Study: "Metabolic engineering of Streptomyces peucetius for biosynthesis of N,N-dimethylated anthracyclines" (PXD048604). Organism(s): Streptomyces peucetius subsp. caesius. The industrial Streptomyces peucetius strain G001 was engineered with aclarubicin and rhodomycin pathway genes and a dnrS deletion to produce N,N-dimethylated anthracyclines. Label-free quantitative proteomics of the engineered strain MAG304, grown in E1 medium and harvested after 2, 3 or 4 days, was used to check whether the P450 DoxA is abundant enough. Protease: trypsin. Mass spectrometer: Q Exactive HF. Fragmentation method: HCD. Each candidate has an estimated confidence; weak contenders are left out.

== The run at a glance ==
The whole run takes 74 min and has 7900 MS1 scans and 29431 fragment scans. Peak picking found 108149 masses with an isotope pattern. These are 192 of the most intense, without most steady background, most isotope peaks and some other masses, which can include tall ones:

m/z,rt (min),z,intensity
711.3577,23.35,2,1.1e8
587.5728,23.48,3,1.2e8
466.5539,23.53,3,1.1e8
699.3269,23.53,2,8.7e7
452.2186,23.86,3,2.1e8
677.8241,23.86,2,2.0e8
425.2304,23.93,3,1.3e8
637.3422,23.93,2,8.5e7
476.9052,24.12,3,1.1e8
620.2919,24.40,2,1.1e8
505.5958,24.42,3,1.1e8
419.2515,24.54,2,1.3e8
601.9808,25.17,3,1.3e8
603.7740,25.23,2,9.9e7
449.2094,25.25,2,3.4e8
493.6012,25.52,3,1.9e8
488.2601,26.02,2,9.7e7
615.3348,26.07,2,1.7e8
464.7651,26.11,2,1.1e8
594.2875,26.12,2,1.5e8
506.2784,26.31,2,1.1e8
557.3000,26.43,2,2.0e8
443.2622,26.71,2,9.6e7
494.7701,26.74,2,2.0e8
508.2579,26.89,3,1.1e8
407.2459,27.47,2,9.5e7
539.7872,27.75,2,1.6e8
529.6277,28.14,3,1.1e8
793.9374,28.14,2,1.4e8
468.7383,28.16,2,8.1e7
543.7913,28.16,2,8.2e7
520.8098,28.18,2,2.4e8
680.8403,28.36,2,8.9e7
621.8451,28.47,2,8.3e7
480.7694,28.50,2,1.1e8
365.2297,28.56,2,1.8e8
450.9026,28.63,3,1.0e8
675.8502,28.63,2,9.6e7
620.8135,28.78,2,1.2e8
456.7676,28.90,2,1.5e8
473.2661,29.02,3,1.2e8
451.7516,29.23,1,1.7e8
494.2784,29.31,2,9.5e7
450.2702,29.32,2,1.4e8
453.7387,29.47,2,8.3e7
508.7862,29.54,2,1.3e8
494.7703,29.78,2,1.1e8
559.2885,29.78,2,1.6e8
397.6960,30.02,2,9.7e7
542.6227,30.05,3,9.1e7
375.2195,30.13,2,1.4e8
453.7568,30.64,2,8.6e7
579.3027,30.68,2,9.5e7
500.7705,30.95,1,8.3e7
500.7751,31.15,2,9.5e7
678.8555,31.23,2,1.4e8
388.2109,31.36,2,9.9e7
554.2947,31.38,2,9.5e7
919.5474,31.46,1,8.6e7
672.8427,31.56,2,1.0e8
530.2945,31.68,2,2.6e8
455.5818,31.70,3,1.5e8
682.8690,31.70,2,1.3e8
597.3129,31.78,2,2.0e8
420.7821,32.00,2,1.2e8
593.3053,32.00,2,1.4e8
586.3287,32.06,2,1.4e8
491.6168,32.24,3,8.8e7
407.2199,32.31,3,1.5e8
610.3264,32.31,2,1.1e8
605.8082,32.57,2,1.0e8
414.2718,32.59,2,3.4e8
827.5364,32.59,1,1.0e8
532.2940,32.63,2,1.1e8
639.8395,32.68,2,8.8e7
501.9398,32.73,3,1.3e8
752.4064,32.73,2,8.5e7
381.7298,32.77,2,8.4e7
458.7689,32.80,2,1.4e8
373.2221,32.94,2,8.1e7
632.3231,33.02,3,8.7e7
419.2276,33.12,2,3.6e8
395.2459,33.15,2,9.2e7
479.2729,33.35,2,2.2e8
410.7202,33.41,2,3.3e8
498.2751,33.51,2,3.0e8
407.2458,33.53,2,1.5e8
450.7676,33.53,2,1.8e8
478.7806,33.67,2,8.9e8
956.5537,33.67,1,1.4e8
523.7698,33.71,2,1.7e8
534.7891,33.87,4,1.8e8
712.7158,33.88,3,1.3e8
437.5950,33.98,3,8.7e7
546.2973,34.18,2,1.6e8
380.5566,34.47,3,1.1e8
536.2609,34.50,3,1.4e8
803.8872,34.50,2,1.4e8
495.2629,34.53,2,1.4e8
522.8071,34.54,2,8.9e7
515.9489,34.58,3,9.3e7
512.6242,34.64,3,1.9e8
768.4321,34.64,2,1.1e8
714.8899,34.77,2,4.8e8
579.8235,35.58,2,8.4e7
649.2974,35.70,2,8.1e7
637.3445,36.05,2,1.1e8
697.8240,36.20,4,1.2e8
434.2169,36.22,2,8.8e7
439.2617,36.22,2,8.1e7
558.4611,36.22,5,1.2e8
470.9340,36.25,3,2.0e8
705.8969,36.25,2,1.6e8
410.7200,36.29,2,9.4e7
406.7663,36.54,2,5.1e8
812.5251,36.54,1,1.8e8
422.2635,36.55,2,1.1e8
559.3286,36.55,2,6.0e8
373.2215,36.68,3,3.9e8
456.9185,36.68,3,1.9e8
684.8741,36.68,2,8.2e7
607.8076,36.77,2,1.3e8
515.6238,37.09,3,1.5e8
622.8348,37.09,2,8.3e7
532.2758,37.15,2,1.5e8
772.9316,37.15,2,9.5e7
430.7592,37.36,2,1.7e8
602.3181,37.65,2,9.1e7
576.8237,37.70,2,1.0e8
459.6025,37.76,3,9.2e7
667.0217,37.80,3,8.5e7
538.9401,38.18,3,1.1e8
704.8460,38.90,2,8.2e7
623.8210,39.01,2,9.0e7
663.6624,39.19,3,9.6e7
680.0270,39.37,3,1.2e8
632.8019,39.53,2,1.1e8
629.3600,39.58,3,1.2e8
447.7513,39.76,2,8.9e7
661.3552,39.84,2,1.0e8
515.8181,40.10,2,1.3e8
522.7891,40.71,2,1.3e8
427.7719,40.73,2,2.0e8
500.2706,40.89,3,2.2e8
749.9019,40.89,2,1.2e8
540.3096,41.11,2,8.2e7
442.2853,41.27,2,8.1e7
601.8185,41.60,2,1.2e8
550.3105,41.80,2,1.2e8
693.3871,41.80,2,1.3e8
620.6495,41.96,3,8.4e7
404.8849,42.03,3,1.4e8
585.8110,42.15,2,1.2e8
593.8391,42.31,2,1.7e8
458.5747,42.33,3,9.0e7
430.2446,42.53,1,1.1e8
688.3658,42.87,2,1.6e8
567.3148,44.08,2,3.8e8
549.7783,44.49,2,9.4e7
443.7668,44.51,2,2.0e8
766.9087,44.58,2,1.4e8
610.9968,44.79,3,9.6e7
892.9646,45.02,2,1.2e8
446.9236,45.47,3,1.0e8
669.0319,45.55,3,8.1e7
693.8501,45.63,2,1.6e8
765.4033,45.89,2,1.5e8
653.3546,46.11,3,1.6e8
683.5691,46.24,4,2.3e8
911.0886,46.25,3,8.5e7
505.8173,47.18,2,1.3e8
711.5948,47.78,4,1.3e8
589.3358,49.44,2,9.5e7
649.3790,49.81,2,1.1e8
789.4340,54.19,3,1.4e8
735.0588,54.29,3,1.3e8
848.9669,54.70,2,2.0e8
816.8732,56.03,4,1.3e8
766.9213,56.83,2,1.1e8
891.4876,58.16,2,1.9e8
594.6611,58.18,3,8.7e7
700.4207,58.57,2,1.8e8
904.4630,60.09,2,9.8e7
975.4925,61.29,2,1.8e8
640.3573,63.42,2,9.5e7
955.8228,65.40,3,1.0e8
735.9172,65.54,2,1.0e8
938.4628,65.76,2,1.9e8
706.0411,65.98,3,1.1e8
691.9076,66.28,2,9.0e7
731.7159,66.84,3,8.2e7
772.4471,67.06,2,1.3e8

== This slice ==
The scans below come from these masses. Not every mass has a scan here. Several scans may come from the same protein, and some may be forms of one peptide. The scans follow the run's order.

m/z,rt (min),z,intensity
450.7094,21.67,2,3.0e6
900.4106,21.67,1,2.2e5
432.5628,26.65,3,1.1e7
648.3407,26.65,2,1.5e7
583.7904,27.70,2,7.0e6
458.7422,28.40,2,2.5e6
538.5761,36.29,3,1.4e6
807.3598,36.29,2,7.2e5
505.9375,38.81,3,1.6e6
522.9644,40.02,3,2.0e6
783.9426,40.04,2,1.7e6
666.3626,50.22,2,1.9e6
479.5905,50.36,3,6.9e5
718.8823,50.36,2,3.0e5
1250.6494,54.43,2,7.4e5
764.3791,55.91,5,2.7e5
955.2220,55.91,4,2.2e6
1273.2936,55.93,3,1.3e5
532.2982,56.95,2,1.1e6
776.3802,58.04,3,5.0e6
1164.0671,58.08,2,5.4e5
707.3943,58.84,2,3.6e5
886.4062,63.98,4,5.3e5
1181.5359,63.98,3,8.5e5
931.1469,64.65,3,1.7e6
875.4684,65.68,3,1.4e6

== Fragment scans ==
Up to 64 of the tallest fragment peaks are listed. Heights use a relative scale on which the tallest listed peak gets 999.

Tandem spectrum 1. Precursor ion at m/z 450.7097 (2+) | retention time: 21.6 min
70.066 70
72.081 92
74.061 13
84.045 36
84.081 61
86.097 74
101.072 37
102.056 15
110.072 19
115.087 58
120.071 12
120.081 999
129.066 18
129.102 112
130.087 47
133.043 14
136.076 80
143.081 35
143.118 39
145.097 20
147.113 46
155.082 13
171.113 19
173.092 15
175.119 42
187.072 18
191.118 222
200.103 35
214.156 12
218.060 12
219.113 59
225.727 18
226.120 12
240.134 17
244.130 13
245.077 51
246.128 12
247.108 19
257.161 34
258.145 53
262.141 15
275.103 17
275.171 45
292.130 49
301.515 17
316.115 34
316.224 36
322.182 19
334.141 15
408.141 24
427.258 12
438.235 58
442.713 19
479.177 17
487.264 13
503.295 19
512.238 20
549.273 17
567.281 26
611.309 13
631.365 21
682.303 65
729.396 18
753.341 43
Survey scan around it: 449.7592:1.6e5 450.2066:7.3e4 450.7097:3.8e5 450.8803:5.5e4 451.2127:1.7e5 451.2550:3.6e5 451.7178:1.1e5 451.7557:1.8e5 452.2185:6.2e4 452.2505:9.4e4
What each peak is: 84.045 imm E-H2O, 84.081 imm K-NH3, 101.072 imm Q, 102.056 imm E, 120.081 imm F, 129.102 y1-H2O, 130.087 y1-NH3, 136.076 imm Y, 147.113 y1, 187.072 internal AD, 191.118 a2, 219.113 b2, 245.077 internal DE, 257.161 y2-H2O, 258.145 y2-NH3, 275.171 y2, 292.130 internal YQ, 316.115 internal ADE, 334.141 b3, 408.141 internal DEY, 438.235 y3, 479.177 internal ADEY, 549.273 y4-H2O, 567.281 y4, 682.303 y5, 753.341 y6
Potential peptides:
#1 FADEYQK, 99%

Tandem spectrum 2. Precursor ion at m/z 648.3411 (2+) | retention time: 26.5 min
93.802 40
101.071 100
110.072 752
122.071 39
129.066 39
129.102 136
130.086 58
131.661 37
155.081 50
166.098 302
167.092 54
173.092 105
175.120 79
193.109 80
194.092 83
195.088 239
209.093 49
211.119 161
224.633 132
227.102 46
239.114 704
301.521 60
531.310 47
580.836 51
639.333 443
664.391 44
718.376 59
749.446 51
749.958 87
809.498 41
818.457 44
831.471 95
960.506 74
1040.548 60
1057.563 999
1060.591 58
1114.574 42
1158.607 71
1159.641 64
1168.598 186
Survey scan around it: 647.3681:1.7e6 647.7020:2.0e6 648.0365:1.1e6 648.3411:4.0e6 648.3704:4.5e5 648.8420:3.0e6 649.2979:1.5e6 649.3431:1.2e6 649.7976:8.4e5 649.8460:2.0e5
What each peak is: 101.071 imm Q, 110.072 imm H, 175.120 y1, 209.093 internal PE-H2O, 211.119 a2, 227.102 internal PE, 239.114 b2, 639.333 prec-H2O++, 718.376 y6, 831.471 y7, 960.506 y8, 1040.548 y9-NH3, 1057.563 y9, 1158.607 y10
Potential peptides:
#1 HTPELTQNLSR, 99%

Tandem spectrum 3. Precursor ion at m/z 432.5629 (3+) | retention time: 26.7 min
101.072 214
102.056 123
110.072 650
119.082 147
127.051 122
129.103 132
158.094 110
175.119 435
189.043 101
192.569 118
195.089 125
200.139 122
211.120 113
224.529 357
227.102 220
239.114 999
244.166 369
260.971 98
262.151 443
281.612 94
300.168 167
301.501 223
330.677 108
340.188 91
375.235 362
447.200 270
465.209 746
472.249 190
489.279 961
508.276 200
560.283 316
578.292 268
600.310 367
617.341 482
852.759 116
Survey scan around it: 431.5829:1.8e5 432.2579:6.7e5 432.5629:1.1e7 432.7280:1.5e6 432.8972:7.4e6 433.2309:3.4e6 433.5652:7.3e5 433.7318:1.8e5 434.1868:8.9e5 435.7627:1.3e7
What each peak is: 101.072 imm Q, 102.056 imm E, 110.072 imm H, 158.094 y1-NH3, 175.119 y1, 211.120 a2, 227.102 internal PE, 239.114 b2, 262.151 y2, 300.168 y5-H2O++, 340.188 internal PEL, 375.235 y3, 447.200 b4-H2O, 465.209 b4, 472.249 y4-NH3, 489.279 y4, 560.283 b5-H2O, 578.292 b5, 600.310 y5-NH3, 617.341 y5
Potential peptides:
#1 HTPELTQNLSR, 99%

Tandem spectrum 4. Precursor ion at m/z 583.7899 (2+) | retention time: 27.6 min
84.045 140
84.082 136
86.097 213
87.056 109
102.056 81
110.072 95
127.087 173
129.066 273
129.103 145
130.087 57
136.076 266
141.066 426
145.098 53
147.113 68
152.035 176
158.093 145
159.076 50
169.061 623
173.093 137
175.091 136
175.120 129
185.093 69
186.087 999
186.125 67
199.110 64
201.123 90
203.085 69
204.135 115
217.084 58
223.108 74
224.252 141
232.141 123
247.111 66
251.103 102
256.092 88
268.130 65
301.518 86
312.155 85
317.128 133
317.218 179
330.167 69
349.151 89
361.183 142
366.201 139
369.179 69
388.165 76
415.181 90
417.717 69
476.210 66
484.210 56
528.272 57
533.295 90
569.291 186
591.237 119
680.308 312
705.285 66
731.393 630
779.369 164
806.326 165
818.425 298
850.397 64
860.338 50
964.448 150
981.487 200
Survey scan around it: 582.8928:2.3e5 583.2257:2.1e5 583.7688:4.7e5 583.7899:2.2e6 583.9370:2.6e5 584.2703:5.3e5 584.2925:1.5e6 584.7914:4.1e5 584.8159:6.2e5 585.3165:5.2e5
What each peak is: 84.045 imm E-H2O, 84.082 imm K-NH3, 86.097 imm L/I, 102.056 imm E, 129.103 y1-H2O, 130.087 y1-NH3, 136.076 imm Y, 147.113 y1, 158.093 a2, 169.061 b2-NH3, 185.093 internal SP, 186.087 b2, 186.125 y2-H2O, 199.110 internal PT, 204.135 y2, 217.084 internal SE, 223.108 internal YS-CO, 251.103 internal YS, 312.155 internal SEL-H2O, 317.218 y3, 330.167 internal SEL, 349.151 b3, 366.201 y7++, 415.181 internal PTSE, 476.210 internal QYSP, 533.295 y5, 731.393 y7, 818.425 y8, 981.487 y9
Potential peptides:
#1 GQYSPTSELGK, 99%

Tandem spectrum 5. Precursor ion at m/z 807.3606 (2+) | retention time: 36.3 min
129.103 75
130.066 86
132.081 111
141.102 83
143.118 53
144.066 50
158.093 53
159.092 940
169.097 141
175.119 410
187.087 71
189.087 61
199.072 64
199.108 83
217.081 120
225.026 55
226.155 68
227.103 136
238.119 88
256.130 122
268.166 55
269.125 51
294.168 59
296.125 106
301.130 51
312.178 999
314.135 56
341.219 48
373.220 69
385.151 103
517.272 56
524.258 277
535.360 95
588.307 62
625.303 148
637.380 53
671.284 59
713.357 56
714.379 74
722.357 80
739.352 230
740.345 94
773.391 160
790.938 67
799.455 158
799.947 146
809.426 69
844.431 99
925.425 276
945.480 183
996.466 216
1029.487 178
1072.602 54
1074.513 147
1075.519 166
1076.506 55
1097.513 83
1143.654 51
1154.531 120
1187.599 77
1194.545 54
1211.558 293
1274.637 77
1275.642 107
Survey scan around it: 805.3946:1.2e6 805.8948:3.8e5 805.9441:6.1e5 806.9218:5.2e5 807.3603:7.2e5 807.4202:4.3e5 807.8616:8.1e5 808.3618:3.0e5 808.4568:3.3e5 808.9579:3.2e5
What each peak is: 158.093 y1-NH3, 159.092 imm W, 175.119 y1, 189.087 a2, 199.072 b2-H2O, 199.108 internal TP, 217.081 b2, 294.168 y2-H2O, 296.125 internal TPD-H2O, 301.130 internal WN, 312.178 y2, 314.135 internal TPD, 385.151 b3-H2O, 524.258 y4, 625.303 y5, 671.284 b7-H2O, 739.352 y6, 925.425 y7, 996.466 y8, 1097.513 y9, 1154.531 y10, 1211.558 y11
Potential peptides:
#1 DTWGGTAWNTPDHR, 99%
Protein: PIG-L family deacetylase (OGH68_34445, A0ABY6IGB4)

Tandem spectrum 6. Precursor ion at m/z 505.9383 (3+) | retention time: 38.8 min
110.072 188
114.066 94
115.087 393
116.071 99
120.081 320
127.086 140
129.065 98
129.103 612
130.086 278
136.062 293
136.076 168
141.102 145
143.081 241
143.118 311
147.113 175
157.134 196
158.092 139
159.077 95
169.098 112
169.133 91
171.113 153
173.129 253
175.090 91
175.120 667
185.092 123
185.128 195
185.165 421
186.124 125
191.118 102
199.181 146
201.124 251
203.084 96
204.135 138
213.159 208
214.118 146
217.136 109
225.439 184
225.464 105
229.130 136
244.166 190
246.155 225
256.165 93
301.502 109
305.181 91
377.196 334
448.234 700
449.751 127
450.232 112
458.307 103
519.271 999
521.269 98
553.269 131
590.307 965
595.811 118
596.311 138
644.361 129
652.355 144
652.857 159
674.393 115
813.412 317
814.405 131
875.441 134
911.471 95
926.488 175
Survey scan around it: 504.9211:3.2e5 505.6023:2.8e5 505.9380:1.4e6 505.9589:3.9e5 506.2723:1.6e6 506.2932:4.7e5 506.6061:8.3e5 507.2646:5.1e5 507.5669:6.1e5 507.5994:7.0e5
What each peak is: 141.102 b3-H2O++, 158.092 y1-NH3, 175.120 y1, 214.118 internal AAA, 229.130 y2-NH3, 246.155 y2, 256.165 internal LAA, 377.196 y3, 448.234 y4, 519.271 y5, 590.307 y6, 813.412 b8, 875.441 y9, 926.488 b9
Potential peptides:
#1 IKGENVDGLAAAMAR, 98%

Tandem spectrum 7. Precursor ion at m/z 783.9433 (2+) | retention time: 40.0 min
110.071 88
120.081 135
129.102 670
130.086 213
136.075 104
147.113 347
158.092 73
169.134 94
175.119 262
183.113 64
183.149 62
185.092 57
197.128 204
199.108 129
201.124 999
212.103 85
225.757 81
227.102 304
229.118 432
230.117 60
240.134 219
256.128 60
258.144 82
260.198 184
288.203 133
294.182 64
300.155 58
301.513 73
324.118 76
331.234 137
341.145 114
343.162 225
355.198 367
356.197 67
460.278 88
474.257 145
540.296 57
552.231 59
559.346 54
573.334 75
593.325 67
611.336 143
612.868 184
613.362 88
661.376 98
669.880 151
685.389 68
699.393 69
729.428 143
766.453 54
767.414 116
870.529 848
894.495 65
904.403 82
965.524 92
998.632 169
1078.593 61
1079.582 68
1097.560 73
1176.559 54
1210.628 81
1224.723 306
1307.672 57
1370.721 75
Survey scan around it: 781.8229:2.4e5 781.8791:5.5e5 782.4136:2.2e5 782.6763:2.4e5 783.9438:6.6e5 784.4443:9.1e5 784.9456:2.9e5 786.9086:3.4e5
What each peak is: 129.102 y1-H2O, 130.086 y1-NH3, 147.113 y1, 199.108 internal PE-CO, 201.124 a2, 212.103 internal NP, 227.102 internal PE, 229.118 b2, 240.134 internal EK-H2O, 258.144 internal EK, 260.198 y2, 300.155 internal VEA, 331.234 y3, 341.145 internal NPE, 343.162 b3, 355.198 internal PEK, 460.278 y4, 552.231 b5-NH3, 559.346 y5, 611.336 internal PITVEA, 612.868 y11++, 661.376 y12-NH3++, 669.880 y12++, 870.529 y8, 998.632 y9, 1224.723 y11, 1307.672 b12
Potential peptides:
#1 DINPEKPITVEAIK, 99%
Protein: Fumarate reductase iron-sulfur subunit (OGH68_22580, A0ABY6IAD2)

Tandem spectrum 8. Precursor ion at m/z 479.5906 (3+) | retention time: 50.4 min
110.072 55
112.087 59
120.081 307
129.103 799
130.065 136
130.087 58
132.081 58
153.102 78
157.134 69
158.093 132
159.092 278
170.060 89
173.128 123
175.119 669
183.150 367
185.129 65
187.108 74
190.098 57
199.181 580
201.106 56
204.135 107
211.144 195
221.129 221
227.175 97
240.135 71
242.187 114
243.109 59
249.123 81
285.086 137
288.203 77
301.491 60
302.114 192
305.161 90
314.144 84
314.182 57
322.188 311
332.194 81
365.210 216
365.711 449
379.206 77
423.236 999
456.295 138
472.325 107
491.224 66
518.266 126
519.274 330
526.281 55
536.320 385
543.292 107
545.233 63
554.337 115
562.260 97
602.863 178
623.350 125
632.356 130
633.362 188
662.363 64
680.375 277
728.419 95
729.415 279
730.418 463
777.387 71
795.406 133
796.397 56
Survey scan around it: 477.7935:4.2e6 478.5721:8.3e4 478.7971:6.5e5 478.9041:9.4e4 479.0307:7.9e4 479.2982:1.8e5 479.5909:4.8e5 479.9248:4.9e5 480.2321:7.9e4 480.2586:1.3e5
What each peak is: 112.087 imm R-NH3, 120.081 imm F, 158.093 y1-NH3, 159.092 imm W, 175.119 y1, 242.187 b2, 305.161 y2-NH3, 322.188 y2, 423.236 y3, 536.320 y4, 543.292 b4, 623.350 y5, 662.363 y6-H2O, 680.375 y6, 777.387 y7-H2O, 795.406 y7, 796.397 b7-H2O
Potential peptides:
#1 IKWDVDGSLTFR, 98%
Protein: Fumarate reductase iron-sulfur subunit (OGH68_22580, A0ABY6IAD2)

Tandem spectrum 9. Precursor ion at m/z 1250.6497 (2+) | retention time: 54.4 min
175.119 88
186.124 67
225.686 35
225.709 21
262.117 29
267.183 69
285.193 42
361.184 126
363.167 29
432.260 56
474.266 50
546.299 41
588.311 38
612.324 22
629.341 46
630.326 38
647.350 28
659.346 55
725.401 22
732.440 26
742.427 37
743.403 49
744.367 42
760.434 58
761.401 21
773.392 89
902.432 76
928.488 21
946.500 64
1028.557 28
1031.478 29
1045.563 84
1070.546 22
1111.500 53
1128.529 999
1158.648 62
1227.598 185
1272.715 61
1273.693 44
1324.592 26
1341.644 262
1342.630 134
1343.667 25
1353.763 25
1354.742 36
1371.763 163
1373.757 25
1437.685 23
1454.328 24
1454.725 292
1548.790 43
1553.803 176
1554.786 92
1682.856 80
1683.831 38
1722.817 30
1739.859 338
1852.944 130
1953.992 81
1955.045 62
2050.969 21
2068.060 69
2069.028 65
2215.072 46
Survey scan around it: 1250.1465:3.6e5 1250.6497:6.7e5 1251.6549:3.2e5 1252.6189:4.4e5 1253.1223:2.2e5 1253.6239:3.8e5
What each peak is: 175.119 y1, 186.124 b2, 262.117 internal FN, 267.183 b3-H2O, 285.193 b3, 361.184 y3, 363.167 internal FNT, 432.260 b4, 474.266 y4, 546.299 b5, 588.311 y5, 629.341 b6-H2O, 630.326 b6-NH3, 647.350 b6, 659.346 y6, 732.440 a7, 742.427 b7-H2O, 743.403 b7-NH3, 760.434 b7, 773.392 y7, 902.432 y8, 928.488 b9-H2O, 946.500 b9, 1031.478 y9, 1045.563 b10, 1111.500 y10-NH3, 1128.529 y10, 1158.648 b11, 1227.598 y11, 1341.644 y12, 1353.763 b13-H2O, 1354.742 b13-NH3, 1371.763 b13, 1437.685 y13-NH3, 1454.725 y13, 1553.803 y14, 1722.817 y16-NH3, 1739.859 y16, 1852.944 y17, 1953.992 y18
Potential peptides:
#1 GKVFNTLGEVLNVPEENANIGER selected as M+1, 99%

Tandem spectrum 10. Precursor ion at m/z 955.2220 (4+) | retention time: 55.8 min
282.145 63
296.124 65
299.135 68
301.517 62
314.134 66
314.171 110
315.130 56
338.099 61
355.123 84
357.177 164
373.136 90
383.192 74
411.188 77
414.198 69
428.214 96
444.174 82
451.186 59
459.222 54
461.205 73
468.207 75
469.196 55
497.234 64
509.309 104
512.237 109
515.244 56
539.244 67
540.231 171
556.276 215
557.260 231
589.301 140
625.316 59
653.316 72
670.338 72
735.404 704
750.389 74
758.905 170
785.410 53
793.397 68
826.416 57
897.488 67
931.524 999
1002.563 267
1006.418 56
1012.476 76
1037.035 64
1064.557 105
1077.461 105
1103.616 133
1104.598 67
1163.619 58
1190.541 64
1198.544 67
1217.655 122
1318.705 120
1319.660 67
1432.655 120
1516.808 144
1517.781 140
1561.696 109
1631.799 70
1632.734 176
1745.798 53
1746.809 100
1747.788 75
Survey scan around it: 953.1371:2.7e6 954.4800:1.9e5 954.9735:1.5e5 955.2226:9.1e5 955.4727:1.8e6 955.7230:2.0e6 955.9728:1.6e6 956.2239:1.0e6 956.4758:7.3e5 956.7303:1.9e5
What each peak is: 296.124 internal DPT-H2O, 314.134 internal DPT, 314.171 b3, 315.130 internal AEN, 355.123 internal ENE-H2O, 357.177 internal NEL, 373.136 internal ENE, 411.188 b4-NH3, 414.198 internal PTTN, 428.214 b4, 444.174 internal AENE, 459.222 internal PVFD, 461.205 internal FDPT, 509.309 y4, 515.244 internal PTTNT, 539.244 b5-H2O, 540.231 b5-NH3, 556.276 internal PPVFD, 557.260 b5, 589.301 internal PESFK, 653.316 b6-NH3, 670.338 b6, 735.404 y6, 750.389 y14-NH3++, 758.905 y14++, 931.524 y8, 1002.563 y9, 1103.616 y10, 1217.655 y11, 1318.705 y12, 1516.808 y14, 1632.734 b15, 1746.809 b16
Potential peptides:
#1 LAENELAESFADADRNPPVFDPTTNTAPVPESFKK, 90%

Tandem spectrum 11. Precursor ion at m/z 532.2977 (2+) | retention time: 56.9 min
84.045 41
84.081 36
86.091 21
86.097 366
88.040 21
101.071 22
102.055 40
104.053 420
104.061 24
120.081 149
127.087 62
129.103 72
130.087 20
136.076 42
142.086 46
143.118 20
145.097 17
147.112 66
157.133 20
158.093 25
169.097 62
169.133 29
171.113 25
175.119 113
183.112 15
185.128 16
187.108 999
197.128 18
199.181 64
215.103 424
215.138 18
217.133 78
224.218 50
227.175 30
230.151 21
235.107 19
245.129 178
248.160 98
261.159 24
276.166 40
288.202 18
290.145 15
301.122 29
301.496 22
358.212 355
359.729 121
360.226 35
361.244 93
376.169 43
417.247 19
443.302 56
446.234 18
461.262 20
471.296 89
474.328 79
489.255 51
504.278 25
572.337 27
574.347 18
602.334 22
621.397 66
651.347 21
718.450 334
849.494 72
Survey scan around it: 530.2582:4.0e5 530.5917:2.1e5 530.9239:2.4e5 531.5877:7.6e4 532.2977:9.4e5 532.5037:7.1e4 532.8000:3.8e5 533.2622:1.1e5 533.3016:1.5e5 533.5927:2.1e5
What each peak is: 84.081 imm K-NH3, 86.097 imm L/I, 88.040 a1, 104.053 imm M, 120.081 imm F, 129.103 y1-H2O, 130.087 y1-NH3, 147.112 y1, 187.108 a2, 197.128 internal IT-H2O, 199.181 internal LI-CO, 215.103 b2, 215.138 internal IT, 217.133 internal PF-CO, 227.175 internal LI, 230.151 y2-H2O, 245.129 internal PF, 248.160 y2, 261.159 internal FL, 358.212 internal PFL, 359.729 y6++, 361.244 y3, 376.169 internal MPF, 471.296 internal PFLI, 474.328 y4, 489.255 internal MPFL, 621.397 y5, 718.450 y6, 849.494 y7
Potential peptides:
#1 DVMPFLITK, 99%
Protein: Fumarate reductase iron-sulfur subunit (OGH68_22580, A0ABY6IAD2)

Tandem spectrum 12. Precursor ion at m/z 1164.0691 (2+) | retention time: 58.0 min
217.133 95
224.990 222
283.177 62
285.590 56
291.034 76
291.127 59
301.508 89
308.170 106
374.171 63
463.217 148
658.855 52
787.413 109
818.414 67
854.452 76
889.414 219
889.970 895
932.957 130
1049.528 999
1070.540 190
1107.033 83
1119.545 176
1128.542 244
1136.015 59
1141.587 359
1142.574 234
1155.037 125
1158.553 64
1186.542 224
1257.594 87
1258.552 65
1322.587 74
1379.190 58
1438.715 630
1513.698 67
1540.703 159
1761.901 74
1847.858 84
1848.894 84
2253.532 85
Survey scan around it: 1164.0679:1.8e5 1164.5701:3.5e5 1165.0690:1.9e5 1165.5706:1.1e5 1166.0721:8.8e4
What each peak is: 374.171 internal PFE, 463.217 y4, 787.413 y7, 854.452 y15++, 889.414 b9, 889.970 y16++, 932.957 b18++, 1049.528 y19++, 1070.540 y9, 1107.033 y20++, 1119.545 b21++, 1141.587 y10, 1155.037 prec-H2O++, 1158.553 a12, 1186.542 b12, 1257.594 b13, 1438.715 y13, 1540.703 b15, 1761.901 y16-NH3, 1847.858 b18-NH3
Potential peptides:
#1 GGDGFDALRPAEAPWPARPFEA, 90%

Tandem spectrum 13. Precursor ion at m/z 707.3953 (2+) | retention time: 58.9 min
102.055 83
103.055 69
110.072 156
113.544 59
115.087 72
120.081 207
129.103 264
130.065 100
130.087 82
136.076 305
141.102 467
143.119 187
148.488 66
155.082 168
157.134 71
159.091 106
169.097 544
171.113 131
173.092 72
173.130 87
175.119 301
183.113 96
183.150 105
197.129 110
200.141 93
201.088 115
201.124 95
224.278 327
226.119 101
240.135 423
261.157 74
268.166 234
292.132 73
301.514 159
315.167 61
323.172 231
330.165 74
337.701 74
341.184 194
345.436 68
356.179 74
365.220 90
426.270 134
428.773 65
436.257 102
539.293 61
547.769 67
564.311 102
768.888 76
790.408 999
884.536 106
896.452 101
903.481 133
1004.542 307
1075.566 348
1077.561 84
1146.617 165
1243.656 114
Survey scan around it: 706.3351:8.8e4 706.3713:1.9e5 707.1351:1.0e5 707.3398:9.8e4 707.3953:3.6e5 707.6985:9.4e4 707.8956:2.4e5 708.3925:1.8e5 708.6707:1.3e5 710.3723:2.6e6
What each peak is: 102.055 imm E, 120.081 imm F, 143.119 a2, 171.113 b2, 175.119 y1, 240.135 internal PAA, 268.166 b3, 341.184 internal PAAT, 564.311 y4, 790.408 y6, 903.481 y7, 1004.542 y8, 1075.566 y9, 1146.617 y10, 1243.656 y11
Potential peptides:
#1 AVPAATLPELFER, 99%

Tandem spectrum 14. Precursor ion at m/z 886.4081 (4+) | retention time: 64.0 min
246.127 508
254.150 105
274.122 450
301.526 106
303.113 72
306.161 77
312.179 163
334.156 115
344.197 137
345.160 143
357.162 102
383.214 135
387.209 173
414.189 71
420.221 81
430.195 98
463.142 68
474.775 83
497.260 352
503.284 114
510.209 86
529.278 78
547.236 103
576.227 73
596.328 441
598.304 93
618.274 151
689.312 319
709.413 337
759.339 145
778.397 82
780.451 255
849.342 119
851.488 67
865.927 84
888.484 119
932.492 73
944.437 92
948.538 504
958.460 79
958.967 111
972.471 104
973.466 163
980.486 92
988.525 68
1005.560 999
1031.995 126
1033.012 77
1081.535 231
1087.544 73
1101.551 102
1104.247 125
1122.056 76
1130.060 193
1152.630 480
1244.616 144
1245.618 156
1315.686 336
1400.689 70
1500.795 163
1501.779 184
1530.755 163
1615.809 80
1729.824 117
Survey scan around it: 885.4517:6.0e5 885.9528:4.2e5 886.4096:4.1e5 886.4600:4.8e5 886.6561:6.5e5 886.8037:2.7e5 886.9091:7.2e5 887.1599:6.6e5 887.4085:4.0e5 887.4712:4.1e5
What each peak is: 246.127 a2, 274.122 b2, 303.113 internal C(cam)AA, 306.161 internal FW-CO, 312.179 y2, 334.156 internal FW, 344.197 internal PVF, 345.160 internal LC(cam)A, 357.162 internal C(cam)PV, 383.214 y3, 387.209 b3, 463.142 internal C(cam)AAC(cam), 474.775 y9++, 497.260 y4, 503.284 y10++, 547.236 b4, 596.328 y5, 618.274 b5, 689.312 b6, 709.413 y6, 780.451 y7, 849.342 b7, 851.488 y8, 948.538 y9, 958.460 y17++, 958.967 y17++ 13C, 988.525 y10-NH3, 1005.560 y10, 1031.995 y18++, 1081.535 y19++, 1130.060 y20++, 1152.630 y11, 1315.686 y12, 1615.809 y15, 1729.824 y16
Potential peptides:
#1 C(cam)ILC(cam)AAC(cam)TSSC(cam)PVFWNDGQYFGPAAIVNAHR, 99%
Protein: Fumarate reductase iron-sulfur subunit (OGH68_22580, A0ABY6IAD2)

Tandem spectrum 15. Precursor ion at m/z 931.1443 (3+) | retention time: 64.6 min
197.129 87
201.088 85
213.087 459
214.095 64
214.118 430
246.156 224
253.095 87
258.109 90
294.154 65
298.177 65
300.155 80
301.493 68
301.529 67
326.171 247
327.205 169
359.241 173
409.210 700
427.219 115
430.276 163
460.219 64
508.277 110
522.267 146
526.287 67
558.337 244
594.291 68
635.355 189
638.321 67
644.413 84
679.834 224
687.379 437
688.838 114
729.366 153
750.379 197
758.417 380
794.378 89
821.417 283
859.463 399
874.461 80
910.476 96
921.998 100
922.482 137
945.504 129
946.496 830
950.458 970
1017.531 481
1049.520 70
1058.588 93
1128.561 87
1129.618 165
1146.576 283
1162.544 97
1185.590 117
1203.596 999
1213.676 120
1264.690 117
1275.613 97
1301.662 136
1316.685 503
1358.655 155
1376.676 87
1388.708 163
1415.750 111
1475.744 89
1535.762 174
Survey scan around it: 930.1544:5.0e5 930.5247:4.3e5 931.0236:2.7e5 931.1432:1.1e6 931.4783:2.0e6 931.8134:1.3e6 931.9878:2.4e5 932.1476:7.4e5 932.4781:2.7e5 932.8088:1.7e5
What each peak is: 201.088 internal AE, 213.087 internal PD, 246.156 y2, 253.095 internal HD, 258.109 internal EQ, 294.154 b3, 300.155 internal LDA, 326.171 internal PDL, 359.241 y3, 427.219 internal PDLT, 430.276 y4, 522.267 b5, 526.287 internal PDLTV, 558.337 y5, 635.355 b6, 638.321 b12++, 679.834 b13-H2O++, 687.379 y6, 688.838 b13++, 729.366 b14-H2O++, 750.379 b7, 758.417 y7, 821.417 b8, 859.463 y8, 946.496 y9, 950.458 b9, 1017.531 y10, 1128.561 y11-H2O, 1146.576 y11, 1162.544 b11, 1185.590 y12-H2O, 1203.596 y12, 1275.613 b12, 1316.685 y13, 1358.655 b13-H2O, 1376.676 b13, 1415.750 y14, 1475.744 b14
Potential peptides:
#1 GVHDLLDAEPDLTVIGEASTAEQALAR, 99%

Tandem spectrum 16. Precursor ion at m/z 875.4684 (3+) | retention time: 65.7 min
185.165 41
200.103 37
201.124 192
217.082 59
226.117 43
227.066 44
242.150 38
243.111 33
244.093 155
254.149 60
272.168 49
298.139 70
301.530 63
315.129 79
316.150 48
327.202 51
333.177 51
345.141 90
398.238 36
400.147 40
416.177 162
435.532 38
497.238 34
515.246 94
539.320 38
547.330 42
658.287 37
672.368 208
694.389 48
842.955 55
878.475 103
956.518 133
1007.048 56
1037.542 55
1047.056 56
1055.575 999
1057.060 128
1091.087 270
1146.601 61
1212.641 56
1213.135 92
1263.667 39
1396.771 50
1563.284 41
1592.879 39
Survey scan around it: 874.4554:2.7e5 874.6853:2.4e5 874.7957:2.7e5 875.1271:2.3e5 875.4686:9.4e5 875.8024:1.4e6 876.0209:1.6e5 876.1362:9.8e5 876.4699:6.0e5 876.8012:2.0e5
What each peak is: 200.103 internal QA, 201.124 b2, 217.082 internal TD, 242.150 internal QL, 244.093 internal DQ, 298.139 b3-H2O, 315.129 internal DQA, 316.150 b3, 345.141 internal TDQ, 416.177 internal TDQA, 497.238 b5-H2O, 515.246 b5, 539.320 internal PTGVAL, 672.368 y12++, 842.955 y15++, 878.475 y16++, 956.518 y18++, 1007.048 y19++, 1047.056 y20-NH3++, 1055.575 y20++, 1091.087 y21++, 1146.601 y22-NH3++, 1212.641 y23++, 1213.135 y23++ 13C, 1263.667 b13-H2O
Potential peptides:
#1 VTDQAPTGVALLDGRLEQLASWAGR, 90%

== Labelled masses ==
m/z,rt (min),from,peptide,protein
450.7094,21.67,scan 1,FADEYQK,-
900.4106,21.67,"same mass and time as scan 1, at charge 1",FADEYQK,-
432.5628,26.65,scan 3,HTPELTQNLSR,-
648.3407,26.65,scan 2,HTPELTQNLSR,-
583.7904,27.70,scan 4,GQYSPTSELGK,-
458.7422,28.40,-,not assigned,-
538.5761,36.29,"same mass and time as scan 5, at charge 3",DTWGGTAWNTPDHR,PIG-L family deacetylase (A0ABY6IGB4)
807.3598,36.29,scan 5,DTWGGTAWNTPDHR,PIG-L family deacetylase (A0ABY6IGB4)
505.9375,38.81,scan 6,IKGENVDGLAAAMAR,-
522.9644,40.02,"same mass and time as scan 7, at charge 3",DINPEKPITVEAIK,Fumarate reductase iron-sulfur subunit (A0ABY6IAD2)
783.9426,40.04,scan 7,DINPEKPITVEAIK,Fumarate reductase iron-sulfur subunit (A0ABY6IAD2)
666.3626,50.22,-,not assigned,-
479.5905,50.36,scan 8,IKWDVDGSLTFR,Fumarate reductase iron-sulfur subunit (A0ABY6IAD2)
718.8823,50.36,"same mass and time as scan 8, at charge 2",IKWDVDGSLTFR,Fumarate reductase iron-sulfur subunit (A0ABY6IAD2)
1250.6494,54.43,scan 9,GKVFNTLGEVLNVPEENANIGER selected as M+1,-
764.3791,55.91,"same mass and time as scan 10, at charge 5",LAENELAESFADADRNPPVFDPTTNTAPVPESFKK,-
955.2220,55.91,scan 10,LAENELAESFADADRNPPVFDPTTNTAPVPESFKK,-
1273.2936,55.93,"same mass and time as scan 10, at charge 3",LAENELAESFADADRNPPVFDPTTNTAPVPESFKK,-
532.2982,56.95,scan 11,DVMPFLITK,Fumarate reductase iron-sulfur subunit (A0ABY6IAD2)
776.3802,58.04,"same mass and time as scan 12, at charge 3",GGDGFDALRPAEAPWPARPFEA,-
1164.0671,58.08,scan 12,GGDGFDALRPAEAPWPARPFEA,-
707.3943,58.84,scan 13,AVPAATLPELFER,-
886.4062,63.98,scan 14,C(cam)ILC(cam)AAC(cam)TSSC(cam)PVFWNDGQYFGPAAIVNAHR,Fumarate reductase iron-sulfur subunit (A0ABY6IAD2)
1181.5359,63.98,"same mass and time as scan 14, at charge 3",C(cam)ILC(cam)AAC(cam)TSSC(cam)PVFWNDGQYFGPAAIVNAHR,Fumarate reductase iron-sulfur subunit (A0ABY6IAD2)
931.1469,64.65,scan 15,GVHDLLDAEPDLTVIGEASTAEQALAR,-
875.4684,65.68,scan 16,VTDQAPTGVALLDGRLEQLASWAGR,-

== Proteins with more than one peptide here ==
- Scans 7, 8, 11 and 14: 4 peptides of Fumarate reductase iron-sulfur subunit (OGH68_22580, A0ABY6IAD2). These scans cover residues 58-69, 98-111, 132-140 and 164-194 of its 252 residues.